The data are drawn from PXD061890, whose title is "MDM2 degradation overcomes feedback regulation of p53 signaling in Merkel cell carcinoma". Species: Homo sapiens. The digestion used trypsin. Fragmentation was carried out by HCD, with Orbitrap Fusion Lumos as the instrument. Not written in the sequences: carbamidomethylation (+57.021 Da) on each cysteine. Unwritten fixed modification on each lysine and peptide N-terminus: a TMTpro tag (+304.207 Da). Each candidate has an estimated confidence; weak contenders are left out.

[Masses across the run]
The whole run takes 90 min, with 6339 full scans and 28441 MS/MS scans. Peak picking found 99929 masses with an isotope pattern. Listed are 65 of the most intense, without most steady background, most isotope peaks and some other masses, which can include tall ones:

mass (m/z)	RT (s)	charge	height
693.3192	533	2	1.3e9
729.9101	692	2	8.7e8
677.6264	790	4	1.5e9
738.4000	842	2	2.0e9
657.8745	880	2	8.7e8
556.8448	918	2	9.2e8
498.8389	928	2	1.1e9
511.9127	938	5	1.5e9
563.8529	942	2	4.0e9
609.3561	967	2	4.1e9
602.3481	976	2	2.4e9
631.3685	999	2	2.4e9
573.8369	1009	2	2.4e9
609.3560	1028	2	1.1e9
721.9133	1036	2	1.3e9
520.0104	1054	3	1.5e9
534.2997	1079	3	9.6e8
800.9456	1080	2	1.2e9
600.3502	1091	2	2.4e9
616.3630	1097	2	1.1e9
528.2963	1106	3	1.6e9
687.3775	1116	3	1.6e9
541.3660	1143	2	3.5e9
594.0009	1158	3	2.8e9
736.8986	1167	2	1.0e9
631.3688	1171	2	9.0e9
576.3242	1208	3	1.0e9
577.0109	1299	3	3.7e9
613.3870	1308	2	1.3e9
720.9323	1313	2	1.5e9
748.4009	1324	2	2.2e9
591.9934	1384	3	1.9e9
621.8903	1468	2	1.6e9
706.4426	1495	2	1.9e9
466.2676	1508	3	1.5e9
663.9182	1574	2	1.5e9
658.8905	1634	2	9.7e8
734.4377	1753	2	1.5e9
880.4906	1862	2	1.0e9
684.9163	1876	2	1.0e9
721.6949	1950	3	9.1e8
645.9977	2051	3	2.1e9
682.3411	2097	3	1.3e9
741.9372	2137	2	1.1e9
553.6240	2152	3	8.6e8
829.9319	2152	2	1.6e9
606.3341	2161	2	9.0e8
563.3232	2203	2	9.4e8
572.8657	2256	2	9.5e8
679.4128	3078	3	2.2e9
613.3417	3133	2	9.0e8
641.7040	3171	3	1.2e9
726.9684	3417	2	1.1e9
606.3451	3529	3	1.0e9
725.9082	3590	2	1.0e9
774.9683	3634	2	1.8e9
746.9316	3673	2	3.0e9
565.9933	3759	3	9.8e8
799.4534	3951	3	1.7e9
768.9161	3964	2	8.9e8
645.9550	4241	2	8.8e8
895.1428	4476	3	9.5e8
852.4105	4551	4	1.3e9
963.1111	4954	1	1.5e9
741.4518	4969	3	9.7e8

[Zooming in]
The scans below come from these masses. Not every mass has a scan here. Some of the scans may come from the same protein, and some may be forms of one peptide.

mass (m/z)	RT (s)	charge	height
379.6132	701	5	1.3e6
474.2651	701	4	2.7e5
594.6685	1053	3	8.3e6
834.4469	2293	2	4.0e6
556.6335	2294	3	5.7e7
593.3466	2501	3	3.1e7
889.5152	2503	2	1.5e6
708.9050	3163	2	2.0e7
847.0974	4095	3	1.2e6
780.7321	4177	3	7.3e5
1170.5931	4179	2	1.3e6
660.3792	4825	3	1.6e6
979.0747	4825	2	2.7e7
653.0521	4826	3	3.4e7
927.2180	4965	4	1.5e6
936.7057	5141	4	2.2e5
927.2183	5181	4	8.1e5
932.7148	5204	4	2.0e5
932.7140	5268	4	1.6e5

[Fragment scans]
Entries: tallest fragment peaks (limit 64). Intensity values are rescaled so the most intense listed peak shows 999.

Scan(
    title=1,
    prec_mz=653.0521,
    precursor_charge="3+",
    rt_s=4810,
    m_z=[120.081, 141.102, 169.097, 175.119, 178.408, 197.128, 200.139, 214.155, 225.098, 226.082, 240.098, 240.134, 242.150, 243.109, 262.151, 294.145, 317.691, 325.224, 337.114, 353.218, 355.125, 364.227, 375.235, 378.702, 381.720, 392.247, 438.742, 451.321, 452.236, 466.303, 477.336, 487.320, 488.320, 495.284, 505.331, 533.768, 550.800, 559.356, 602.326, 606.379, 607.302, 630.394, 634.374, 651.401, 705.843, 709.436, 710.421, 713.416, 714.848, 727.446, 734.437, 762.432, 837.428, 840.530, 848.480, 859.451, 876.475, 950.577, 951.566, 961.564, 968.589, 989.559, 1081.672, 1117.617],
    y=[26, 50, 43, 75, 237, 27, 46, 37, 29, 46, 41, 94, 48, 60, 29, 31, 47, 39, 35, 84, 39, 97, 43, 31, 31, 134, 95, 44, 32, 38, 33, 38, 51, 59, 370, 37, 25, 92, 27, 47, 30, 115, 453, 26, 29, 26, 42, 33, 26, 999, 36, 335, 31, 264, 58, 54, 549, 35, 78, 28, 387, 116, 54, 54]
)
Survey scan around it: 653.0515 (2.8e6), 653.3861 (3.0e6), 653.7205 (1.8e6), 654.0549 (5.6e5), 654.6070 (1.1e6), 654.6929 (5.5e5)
Candidate: SLEQNIQLPAALLSR
Match confidence: secure, 99%
Lower-ranked matches: none found
What each peak is: 175.119 [y1 +R] | 262.151 [y2 +S] | 375.235 [y3 +L] | 488.320 [y4 +L] | 559.356 [y5 +A] | 630.394 [y6 +A] | 727.446 [y7 +P] | 364.227 [y7^2+] | 840.530 [y8 +L] | 968.589 [y9 +Q] | 1081.672 [y10 +I] | 392.247 [b1 +S] | 505.331 [b2 +L] | 634.374 [b3 +E] | 762.432 [b4 +Q] | 876.475 [b5 +N] | 989.559 [b6 +I] | 1117.617 [b7 +Q] | 709.436 [y7-H2O] | 710.421 [y7-NH3] | 950.577 [y9-H2O] | 951.566 [y9-NH3] | 487.320 [b2-H2O] | 859.451 [b5-NH3] | 477.336 [a2] | 606.379 [a3] | 734.437 [a4] | 848.480 [a5] | 961.564 [a6] | 141.102 [int. PA-CO] | 169.097 [int. PA] | 214.155 [int. IQ-CO] | 240.134 [int. PAA] | 242.150 [int. IQ] | 243.109 [int. QN] | 353.218 [int. LPAA] | 466.303 [int. PAALL]

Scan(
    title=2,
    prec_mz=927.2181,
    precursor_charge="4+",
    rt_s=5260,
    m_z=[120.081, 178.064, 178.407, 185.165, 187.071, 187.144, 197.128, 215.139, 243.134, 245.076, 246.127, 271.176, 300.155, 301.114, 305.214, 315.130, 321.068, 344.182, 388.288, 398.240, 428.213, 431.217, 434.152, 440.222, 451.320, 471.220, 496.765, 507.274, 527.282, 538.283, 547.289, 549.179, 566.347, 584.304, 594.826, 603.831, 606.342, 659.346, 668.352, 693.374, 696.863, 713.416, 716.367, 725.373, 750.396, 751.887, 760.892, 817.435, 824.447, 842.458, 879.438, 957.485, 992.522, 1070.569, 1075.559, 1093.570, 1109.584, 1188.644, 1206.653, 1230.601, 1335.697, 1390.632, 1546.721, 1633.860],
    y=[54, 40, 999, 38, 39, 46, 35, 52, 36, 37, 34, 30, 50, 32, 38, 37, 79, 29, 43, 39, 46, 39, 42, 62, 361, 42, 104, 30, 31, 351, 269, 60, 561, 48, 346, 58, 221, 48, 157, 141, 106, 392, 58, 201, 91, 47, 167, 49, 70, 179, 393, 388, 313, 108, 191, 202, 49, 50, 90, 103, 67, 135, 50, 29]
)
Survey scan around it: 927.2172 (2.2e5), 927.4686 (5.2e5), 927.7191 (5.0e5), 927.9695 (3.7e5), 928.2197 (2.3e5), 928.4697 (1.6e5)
Candidate: DSVSGELTLEGGALVLADQGVCCIDEFDK
Match confidence: secure, 99%
Lower-ranked matches: none found
What each peak is: 451.320 [y1 +K] | 566.347 [y2 +D] | 713.416 [y3 +F] | 842.458 [y4 +E] | 957.485 [y5 +D] | 1070.569 [y6 +I] | 1230.601 [y7 +C] | 1390.632 [y8 +C] | 1546.721 [y10 +GV] | 507.274 [b2 +DS] | 606.342 [b3 +V] | 693.374 [b4 +S] | 750.396 [b5 +G] | 879.438 [b6 +E] | 992.522 [b7 +L] | 1093.570 [b8 +T] | 1206.653 [b9 +L] | 1335.697 [b10 +E] | 1633.860 [b14] | 824.447 [y4-H2O] | 1075.559 [b8-H2O] | 1188.644 [b9-H2O] | 187.071 [int. GE] | 187.144 [int. LT-CO] | 197.128 [int. LT-H2O] | 215.139 [int. LT] | 243.134 [int. EL] | 245.076 [int. DE] | 300.155 [int. GEL] | 301.114 [int. DQG] | 315.130 [int. ADQ] | 321.068 [int. CC] | 344.182 [int. ELT] | 428.213 [int. LADQ] | 434.152 [int. CCI] | 549.179 [int. CCID] | 120.081 [immonium F] | 305.214 [intact tag]

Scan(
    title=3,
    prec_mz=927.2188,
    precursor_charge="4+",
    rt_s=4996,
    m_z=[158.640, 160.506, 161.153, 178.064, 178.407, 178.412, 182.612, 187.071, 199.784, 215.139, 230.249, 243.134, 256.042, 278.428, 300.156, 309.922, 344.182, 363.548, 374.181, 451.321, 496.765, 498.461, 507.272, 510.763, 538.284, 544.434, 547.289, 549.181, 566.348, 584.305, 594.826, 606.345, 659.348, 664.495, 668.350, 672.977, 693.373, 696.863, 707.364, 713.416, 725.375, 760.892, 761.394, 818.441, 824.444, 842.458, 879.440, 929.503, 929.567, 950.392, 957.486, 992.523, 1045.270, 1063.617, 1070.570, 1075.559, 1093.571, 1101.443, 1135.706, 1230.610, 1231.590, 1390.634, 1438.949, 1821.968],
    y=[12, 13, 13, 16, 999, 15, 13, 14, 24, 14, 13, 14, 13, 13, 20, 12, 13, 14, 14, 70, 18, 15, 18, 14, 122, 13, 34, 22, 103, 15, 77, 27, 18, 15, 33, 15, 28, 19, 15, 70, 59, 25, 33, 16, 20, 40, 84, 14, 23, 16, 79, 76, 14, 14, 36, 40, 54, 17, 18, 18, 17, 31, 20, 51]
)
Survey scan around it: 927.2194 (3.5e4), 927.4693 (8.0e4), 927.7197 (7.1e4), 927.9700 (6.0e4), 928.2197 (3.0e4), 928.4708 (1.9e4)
The same precursor as scan 2, but 4 min earlier. Recurring here: that scan's y1, y2, y3, y4, y5, y6, y7 and y8.
Candidate: DSVSGELTLEGGALVLADQGVCCIDEFDK
Match confidence: secure, 99%
Lower-ranked matches: none found
What each peak is: 451.321 [y1 +K] | 566.348 [y2 +D] | 713.416 [y3 +F] | 842.458 [y4 +E] | 957.486 [y5 +D] | 1070.570 [y6 +I] | 1230.610 [y7 +C] | 1390.634 [y8 +C] | 507.272 [b2 +DS] | 606.345 [b3 +V] | 693.373 [b4 +S] | 879.440 [b6 +GE] | 992.523 [b7 +L] | 1093.571 [b8 +T] | 824.444 [y4-H2O] | 1075.559 [b8-H2O] | 300.156 [int. GEL] | 344.182 [int. ELT] | 549.181 [int. CCID]

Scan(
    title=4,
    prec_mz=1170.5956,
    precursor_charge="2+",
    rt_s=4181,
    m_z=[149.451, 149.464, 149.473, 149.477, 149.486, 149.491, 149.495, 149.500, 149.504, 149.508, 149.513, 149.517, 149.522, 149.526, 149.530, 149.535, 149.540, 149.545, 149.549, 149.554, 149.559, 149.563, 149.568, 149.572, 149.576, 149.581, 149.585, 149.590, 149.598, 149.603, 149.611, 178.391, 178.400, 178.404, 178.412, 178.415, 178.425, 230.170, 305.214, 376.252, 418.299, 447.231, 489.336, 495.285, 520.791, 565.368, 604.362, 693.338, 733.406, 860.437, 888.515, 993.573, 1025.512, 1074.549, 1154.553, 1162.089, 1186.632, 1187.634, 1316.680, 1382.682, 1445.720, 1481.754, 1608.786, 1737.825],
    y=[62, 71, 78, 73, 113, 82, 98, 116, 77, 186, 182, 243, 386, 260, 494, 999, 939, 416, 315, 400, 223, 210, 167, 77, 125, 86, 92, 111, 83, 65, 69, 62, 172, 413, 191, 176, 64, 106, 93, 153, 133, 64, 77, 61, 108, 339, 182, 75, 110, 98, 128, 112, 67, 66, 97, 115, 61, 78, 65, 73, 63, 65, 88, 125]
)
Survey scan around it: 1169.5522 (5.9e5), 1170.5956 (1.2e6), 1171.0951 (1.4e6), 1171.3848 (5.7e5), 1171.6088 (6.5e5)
Candidate: ALDEYEELNVWQVNASR
Match confidence: probable, 90%
Lower-ranked matches: none found
What each peak is: 447.231 [y4] | 860.437 [y7 +WQV] | 1186.632 [y10 +LNV] | 376.252 [b1 +A] | 489.336 [b2 +L] | 604.362 [b3 +D] | 733.406 [b4 +E] | 1025.512 [b6 +YE] | 1154.553 [b7 +E] | 1162.089 [prec-NH3^2+] | 305.214 [intact tag] | 1187.634 [y10 isotope]

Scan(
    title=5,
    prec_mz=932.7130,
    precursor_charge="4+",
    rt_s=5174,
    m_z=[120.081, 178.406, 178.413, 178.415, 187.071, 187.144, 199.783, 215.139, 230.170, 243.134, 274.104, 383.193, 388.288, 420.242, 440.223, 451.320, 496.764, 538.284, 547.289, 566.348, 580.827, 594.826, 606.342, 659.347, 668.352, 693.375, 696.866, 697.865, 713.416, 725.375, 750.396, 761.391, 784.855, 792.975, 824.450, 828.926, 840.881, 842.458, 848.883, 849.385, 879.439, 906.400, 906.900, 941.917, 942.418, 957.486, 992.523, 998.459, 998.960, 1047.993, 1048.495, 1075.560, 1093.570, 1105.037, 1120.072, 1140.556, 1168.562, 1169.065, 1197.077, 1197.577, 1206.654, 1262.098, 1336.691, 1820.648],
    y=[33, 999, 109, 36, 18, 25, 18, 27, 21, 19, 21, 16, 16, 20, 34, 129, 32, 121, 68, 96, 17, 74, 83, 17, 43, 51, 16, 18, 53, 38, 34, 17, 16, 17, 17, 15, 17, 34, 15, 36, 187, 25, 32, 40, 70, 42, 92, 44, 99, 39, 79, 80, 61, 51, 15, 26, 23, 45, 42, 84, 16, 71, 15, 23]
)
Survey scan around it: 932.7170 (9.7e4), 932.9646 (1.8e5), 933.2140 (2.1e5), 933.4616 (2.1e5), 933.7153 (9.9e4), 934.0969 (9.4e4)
Candidate: unassigned

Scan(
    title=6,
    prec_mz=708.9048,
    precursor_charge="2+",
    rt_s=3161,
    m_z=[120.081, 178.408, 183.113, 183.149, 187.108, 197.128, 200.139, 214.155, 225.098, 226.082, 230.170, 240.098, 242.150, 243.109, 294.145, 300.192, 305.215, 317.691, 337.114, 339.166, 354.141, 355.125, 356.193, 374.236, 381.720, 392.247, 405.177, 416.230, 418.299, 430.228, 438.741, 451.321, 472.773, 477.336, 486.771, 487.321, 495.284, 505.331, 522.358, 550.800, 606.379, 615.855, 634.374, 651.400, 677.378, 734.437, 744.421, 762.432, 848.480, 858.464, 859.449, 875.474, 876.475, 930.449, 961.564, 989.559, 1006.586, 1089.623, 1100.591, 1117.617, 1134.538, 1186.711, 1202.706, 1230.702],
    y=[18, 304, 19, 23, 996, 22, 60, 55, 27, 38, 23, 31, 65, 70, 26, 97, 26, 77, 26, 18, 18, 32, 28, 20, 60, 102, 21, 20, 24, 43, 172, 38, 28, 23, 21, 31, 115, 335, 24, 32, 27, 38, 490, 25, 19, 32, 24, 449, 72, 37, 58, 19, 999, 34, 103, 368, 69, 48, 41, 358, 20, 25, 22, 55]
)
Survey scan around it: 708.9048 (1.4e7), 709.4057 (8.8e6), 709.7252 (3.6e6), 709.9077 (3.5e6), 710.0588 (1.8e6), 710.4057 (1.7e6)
Against scan 1, this peptide measures about 540.34 Da lighter. Shared peaks include scan 1's b1, b2, b3, b4, b5, b6 and b7. Moved by the same mass: scan 1's y7 to 187.108 (y2 here), y8 to 300.192 (y3 here).
Candidate: SLEQNIQLPA
Match confidence: secure, 99%
Lower-ranked matches: none found
What each peak is: 187.108 [y2 +PA] | 300.192 [y3 +L] | 392.247 [b1 +S] | 505.331 [b2 +L] | 634.374 [b3 +E] | 762.432 [b4 +Q] | 876.475 [b5 +N] | 989.559 [b6 +I] | 1117.617 [b7 +Q] | 1230.702 [b8 +L] | 487.321 [b2-H2O] | 744.421 [b4-H2O] | 858.464 [b5-H2O] | 859.449 [b5-NH3] | 1100.591 [b7-NH3] | 477.336 [a2] | 606.379 [a3] | 734.437 [a4] | 848.480 [a5] | 961.564 [a6] | 1089.623 [a7] | 1202.706 [a8] | 214.155 [int. IQ-CO] | 242.150 [int. IQ] | 243.109 [int. QN] | 356.193 [int. QNI] | 305.215 [intact tag]

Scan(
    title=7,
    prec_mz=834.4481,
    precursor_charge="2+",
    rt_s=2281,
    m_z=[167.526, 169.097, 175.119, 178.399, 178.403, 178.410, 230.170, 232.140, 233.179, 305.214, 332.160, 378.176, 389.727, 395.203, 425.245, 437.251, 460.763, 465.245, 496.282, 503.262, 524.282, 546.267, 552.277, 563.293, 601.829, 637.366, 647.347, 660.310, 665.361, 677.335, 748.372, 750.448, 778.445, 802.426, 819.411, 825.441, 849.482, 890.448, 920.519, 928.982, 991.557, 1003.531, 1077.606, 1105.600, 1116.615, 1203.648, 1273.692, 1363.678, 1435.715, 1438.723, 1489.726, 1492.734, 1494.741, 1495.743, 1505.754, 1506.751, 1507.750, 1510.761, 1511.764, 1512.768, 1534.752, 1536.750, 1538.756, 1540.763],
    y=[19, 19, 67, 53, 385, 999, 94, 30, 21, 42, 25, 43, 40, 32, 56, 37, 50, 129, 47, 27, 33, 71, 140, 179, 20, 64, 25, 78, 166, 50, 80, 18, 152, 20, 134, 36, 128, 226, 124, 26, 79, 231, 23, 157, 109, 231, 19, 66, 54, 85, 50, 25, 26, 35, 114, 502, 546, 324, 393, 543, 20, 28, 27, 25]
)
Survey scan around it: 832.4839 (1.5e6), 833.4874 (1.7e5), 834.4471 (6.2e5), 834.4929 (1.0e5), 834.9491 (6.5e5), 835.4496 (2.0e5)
Candidate: CSILAAANPAYGR
Match confidence: secure, 99%
Lower-ranked matches: none found
What each peak is: 175.119 [y1 +R] | 232.140 [y2 +G] | 395.203 [y3 +Y] | 563.293 [y5 +PA] | 677.335 [y6 +N] | 748.372 [y7 +A] | 819.411 [y8 +A] | 890.448 [y9 +A] | 1003.531 [y10 +L] | 1116.615 [y11 +I] | 1203.648 [y12 +S] | 465.245 [b1 +C] | 552.277 [b2 +S] | 665.361 [b3 +I] | 778.445 [b4 +L] | 849.482 [b5 +A] | 920.519 [b6 +A] | 991.557 [b7 +A] | 1105.600 [b8 +N] | 1273.692 [b10 +PA] | 378.176 [y3-NH3] | 546.267 [y5-NH3] | 660.310 [y6-NH3] | 647.347 [b3-H2O] | 437.251 [a1] | 524.282 [a2] | 637.366 [a3] | 750.448 [a4] | 1077.606 [a8] | 825.441 [prec-H2O^2+] | 332.160 [int. PAY] | 305.214 [intact tag]

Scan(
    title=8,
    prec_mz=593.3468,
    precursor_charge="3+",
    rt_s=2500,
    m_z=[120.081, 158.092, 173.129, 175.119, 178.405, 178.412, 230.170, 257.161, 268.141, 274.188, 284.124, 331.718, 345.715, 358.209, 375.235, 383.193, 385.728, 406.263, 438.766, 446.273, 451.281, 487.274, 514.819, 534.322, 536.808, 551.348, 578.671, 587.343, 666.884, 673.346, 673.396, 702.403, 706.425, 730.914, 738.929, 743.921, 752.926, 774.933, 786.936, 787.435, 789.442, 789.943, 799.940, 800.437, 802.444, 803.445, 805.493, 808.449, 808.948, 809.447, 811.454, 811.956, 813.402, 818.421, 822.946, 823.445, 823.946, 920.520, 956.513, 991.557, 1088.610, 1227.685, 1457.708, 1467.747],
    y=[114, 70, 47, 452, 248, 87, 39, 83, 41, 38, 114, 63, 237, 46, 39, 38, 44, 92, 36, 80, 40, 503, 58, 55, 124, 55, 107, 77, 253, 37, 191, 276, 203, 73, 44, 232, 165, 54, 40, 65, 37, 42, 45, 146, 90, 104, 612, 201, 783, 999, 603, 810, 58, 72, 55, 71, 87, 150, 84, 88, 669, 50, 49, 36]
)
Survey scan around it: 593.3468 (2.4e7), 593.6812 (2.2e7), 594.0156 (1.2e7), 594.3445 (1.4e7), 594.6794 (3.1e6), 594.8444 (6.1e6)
Candidate: TQRPADVIFATVR
Match confidence: secure, 99%
Lower-ranked matches: none found
What each peak is: 175.119 [y1 +R] | 274.188 [y2 +V] | 375.235 [y3 +T] | 446.273 [y4 +A] | 706.425 [y6 +IF] | 805.493 [y7 +V] | 920.520 [y8 +D] | 991.557 [y9 +A] | 1088.610 [y10 +P] | 406.263 [b1 +T] | 534.322 [b2 +Q] | 345.715 [b3^2+ +R] | 487.274 [b6^2+ +PAD] | 536.808 [b7^2+ +V] | 666.884 [b9^2+ +IF] | 702.403 [b10^2+ +A] | 752.926 [b11^2+ +T] | 158.092 [y1-NH3] | 257.161 [y2-NH3] | 358.209 [y3-NH3] | 1227.685 [y11-NH3] | 673.396 [b3-NH3] | 385.728 [b4-NH3^2+] | 956.513 [b6-NH3] | 743.921 [b11-H2O^2+] | 587.343 [prec-H2O^3+] | 284.124 [int. PAD] | 383.193 [int. PADV] | 120.081 [immonium F]

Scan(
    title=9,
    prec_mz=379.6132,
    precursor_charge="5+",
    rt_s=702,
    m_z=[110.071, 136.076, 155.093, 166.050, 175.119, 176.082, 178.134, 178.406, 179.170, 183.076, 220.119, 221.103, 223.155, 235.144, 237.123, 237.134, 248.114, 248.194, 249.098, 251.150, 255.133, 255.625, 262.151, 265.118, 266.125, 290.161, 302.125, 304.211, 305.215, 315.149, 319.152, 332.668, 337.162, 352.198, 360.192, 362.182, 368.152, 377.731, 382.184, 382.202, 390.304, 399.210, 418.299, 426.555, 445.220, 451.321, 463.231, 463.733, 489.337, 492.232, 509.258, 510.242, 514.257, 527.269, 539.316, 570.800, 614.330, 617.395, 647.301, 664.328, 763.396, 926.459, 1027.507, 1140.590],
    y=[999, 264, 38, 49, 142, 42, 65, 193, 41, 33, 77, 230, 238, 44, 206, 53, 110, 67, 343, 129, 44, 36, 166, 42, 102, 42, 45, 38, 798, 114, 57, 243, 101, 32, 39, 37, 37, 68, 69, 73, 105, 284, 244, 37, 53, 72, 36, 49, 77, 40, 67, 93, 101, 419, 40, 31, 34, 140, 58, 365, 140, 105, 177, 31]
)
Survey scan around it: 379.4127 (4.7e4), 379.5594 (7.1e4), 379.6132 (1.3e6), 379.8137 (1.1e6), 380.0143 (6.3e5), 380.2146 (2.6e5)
Candidate: LAQHITYVHQHSR
Match confidence: secure, 99%
Lower-ranked matches: none found
What each peak is: 175.119 [y1 +R] | 262.151 [y2 +S] | 399.210 [y3 +H] | 527.269 [y4 +Q] | 664.328 [y5 +H] | 332.668 [y5^2+] | 763.396 [y6 +V] | 382.202 [y6^2+] | 926.459 [y7 +Y] | 463.733 [y7^2+] | 1027.507 [y8 +T] | 514.257 [y8^2+] | 1140.590 [y9 +I] | 570.800 [y9^2+] | 426.555 [y10^3+ +H] | 418.299 [b1 +L] | 489.337 [b2 +A] | 617.395 [b3 +Q] | 377.731 [b4^2+ +H] | 382.184 [y3-NH3] | 509.258 [y4-H2O] | 510.242 [y4-NH3] | 255.625 [y4-NH3^2+] | 647.301 [y5-NH3] | 390.304 [a1] | 223.155 [int. HI-CO] | 237.123 [int. TY-CO] | 237.134 [int. VH] | 251.150 [int. HI] | 265.118 [int. TY] | 266.125 [int. QH] | 337.162 [int. AQH] | 352.198 [int. HIT] | 110.071 [immonium H] | 136.076 [immonium Y] | 305.215 [intact tag]

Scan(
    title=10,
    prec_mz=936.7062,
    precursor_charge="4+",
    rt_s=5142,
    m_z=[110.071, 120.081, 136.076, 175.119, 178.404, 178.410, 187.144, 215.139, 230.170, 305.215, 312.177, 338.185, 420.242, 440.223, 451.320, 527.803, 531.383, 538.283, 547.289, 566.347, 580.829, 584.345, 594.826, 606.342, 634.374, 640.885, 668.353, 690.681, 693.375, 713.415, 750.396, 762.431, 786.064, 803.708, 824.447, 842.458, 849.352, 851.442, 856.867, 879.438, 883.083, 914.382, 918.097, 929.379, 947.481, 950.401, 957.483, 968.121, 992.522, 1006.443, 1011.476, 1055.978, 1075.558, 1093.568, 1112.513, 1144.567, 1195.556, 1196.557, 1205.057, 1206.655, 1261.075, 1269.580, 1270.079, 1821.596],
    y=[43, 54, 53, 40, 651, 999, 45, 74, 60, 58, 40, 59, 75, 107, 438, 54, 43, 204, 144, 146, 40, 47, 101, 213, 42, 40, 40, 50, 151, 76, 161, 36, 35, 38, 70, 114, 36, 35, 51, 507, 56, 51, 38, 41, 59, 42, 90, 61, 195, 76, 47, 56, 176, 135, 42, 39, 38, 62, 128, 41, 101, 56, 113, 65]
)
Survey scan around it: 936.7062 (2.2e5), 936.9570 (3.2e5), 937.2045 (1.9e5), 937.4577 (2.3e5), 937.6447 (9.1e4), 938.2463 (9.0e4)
Against scan 3, this peptide measures about 37.95 Da heavier. Shared peaks include scan 3's b6, b7, b8, y1, y2, y3, y4 and y5.
Candidate: DSVSGELTLEGGALVLADQGVCCIDEFDK plus a potassium ion in place of a proton (+37.956 Da), site not determined
Match confidence: probable, 90%
Lower-ranked matches: none found
What each peak is: 451.320 [y1 +K] | 566.347 [y2 +D] | 713.415 [y3 +F] | 842.458 [y4 +E] | 957.483 [y5 +D] | 914.382 [y12^2+] | 1006.443 [y14^2+ +LA] | 1055.978 [y15^2+ +V] | 1112.513 [y16^2+ +L] | 1205.057 [y19^2+ +GGA] | 1269.580 [y20^2+ +E] | 420.242 [b1 +D] | 606.342 [b3 +SV] | 693.375 [b4 +S] | 750.396 [b5 +G] | 879.438 [b6 +E] | 992.522 [b7 +L] | 1093.568 [b8 +T] | 1206.655 [b9 +L] | 824.447 [y4-H2O] | 1196.557 [y19-NH3^2+] | 1261.075 [y20-NH3^2+] | 1075.558 [b8-H2O] | 851.442 [a6] | 187.144 [int. LT-CO] | 215.139 [int. LT] | 120.081 [immonium F] | 305.215 [intact tag] | 1270.079 [y20^2+ isotope]

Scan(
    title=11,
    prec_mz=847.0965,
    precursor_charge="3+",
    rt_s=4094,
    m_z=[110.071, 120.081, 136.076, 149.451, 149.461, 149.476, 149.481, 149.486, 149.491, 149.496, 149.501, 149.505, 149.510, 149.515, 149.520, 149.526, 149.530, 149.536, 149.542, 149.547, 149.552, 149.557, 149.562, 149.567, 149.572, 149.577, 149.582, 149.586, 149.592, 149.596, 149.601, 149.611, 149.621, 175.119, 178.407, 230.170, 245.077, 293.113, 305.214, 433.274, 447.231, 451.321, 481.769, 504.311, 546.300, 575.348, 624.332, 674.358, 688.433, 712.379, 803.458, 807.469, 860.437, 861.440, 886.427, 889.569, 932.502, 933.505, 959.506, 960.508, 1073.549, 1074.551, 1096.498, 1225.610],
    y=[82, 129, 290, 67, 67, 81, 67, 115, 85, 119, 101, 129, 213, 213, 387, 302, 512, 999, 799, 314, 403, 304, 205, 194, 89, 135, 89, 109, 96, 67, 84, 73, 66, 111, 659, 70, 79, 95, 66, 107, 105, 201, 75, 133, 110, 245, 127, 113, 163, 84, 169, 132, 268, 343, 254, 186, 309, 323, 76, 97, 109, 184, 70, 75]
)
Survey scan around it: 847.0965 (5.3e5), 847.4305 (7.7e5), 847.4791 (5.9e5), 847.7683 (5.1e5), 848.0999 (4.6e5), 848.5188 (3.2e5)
Against scan 4, the neutral mass is about 199.09 Da heavier. The peaks in common include scan 4's y4 and y7. Shifted by that mass: scan 4's b1 to 575.348 (b3 here), b2 to 688.433 (b4 here), b3 to 803.458 (b5 here), b4 to 932.502 (b6 here).
Candidate: QAALDEYEELNVWQVNASR
Match confidence: secure, 99%
Lower-ranked matches: none found
What each peak is: 175.119 [y1 +R] | 447.231 [y4 +NAS] | 546.300 [y5 +V] | 674.358 [y6 +Q] | 860.437 [y7 +W] | 959.506 [y8 +V] | 1073.549 [y9 +N] | 433.274 [b1 +Q] | 504.311 [b2 +A] | 575.348 [b3 +A] | 688.433 [b4 +L] | 803.458 [b5 +D] | 932.502 [b6 +E] | 136.076 [immonium Y] | 305.214 [intact tag] | 933.505 [b6 isotope]

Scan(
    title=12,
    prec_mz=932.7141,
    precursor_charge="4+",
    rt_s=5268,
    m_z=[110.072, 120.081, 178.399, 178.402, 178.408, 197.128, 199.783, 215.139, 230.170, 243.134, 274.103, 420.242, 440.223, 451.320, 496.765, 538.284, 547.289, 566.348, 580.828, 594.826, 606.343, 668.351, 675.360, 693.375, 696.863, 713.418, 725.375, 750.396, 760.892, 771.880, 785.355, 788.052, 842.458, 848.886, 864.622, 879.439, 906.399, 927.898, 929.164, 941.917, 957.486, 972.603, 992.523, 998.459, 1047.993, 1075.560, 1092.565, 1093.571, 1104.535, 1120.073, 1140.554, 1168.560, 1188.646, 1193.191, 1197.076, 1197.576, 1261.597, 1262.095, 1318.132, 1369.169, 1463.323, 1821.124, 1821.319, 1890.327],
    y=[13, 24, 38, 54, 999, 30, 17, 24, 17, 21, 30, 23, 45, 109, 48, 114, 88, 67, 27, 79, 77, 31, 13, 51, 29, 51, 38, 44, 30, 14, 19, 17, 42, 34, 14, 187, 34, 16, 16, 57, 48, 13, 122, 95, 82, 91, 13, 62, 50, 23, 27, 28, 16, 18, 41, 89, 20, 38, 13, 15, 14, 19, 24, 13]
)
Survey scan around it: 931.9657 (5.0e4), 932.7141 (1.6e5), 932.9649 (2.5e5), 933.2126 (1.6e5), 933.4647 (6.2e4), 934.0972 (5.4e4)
Candidate: unidentified

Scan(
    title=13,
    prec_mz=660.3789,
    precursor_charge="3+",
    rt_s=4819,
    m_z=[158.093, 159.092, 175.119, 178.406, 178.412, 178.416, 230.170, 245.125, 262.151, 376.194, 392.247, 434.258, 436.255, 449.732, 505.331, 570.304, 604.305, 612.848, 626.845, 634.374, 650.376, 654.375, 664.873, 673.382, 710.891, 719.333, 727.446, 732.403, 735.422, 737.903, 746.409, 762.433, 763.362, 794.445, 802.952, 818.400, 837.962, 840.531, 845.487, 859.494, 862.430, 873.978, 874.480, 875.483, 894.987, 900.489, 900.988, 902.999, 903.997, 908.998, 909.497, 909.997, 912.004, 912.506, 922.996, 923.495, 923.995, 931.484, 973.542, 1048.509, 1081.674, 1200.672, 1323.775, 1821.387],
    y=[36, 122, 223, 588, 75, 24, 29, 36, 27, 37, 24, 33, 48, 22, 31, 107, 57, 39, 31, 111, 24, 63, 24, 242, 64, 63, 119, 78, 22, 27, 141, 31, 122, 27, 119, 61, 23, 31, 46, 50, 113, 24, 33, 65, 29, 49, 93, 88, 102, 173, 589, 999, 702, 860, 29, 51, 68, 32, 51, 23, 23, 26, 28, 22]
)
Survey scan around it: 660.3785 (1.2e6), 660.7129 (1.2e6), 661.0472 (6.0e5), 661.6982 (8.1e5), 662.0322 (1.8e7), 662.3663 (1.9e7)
Candidate: unknown

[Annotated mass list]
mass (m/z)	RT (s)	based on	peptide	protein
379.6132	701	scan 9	LAQHITYVHQHSR	MCM7
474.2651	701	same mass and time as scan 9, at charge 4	LAQHITYVHQHSR	MCM7
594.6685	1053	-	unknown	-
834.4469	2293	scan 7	CSILAAANPAYGR	MCM7
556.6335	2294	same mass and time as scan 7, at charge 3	CSILAAANPAYGR	MCM7
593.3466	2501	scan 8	TQRPADVIFATVR	MCM7
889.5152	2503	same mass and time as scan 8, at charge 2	TQRPADVIFATVR	MCM7
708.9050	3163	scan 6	SLEQNIQLPA	MCM7
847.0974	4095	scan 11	QAALDEYEELNVWQVNASR	MCM7
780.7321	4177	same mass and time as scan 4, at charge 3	ALDEYEELNVWQVNASR	MCM7
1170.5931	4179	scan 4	ALDEYEELNVWQVNASR	MCM7
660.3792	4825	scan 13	unknown	-
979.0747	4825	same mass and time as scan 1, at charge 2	SLEQNIQLPAALLSR	MCM7
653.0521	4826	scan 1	SLEQNIQLPAALLSR	MCM7
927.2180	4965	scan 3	DSVSGELTLEGGALVLADQGVCCIDEFDK	MCM7
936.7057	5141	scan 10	DSVSGELTLEGGALVLADQGVCCIDEFDK plus a potassium ion in place of a proton (+37.956 Da), site not determined	MCM7
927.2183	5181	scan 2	DSVSGELTLEGGALVLADQGVCCIDEFDK	MCM7
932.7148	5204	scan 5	unknown	-
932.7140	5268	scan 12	unknown	-

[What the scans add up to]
- Scans 1, 2, 3, 4, 6, 7, 8, 9, 10 and 11: 8 peptides of DNA replication licensing factor MCM7 (MCM7, P33993). These scans cover residues 421-449, 482-494, 500-514, 533-545, 654-666 and 695-713 of its 719 residues.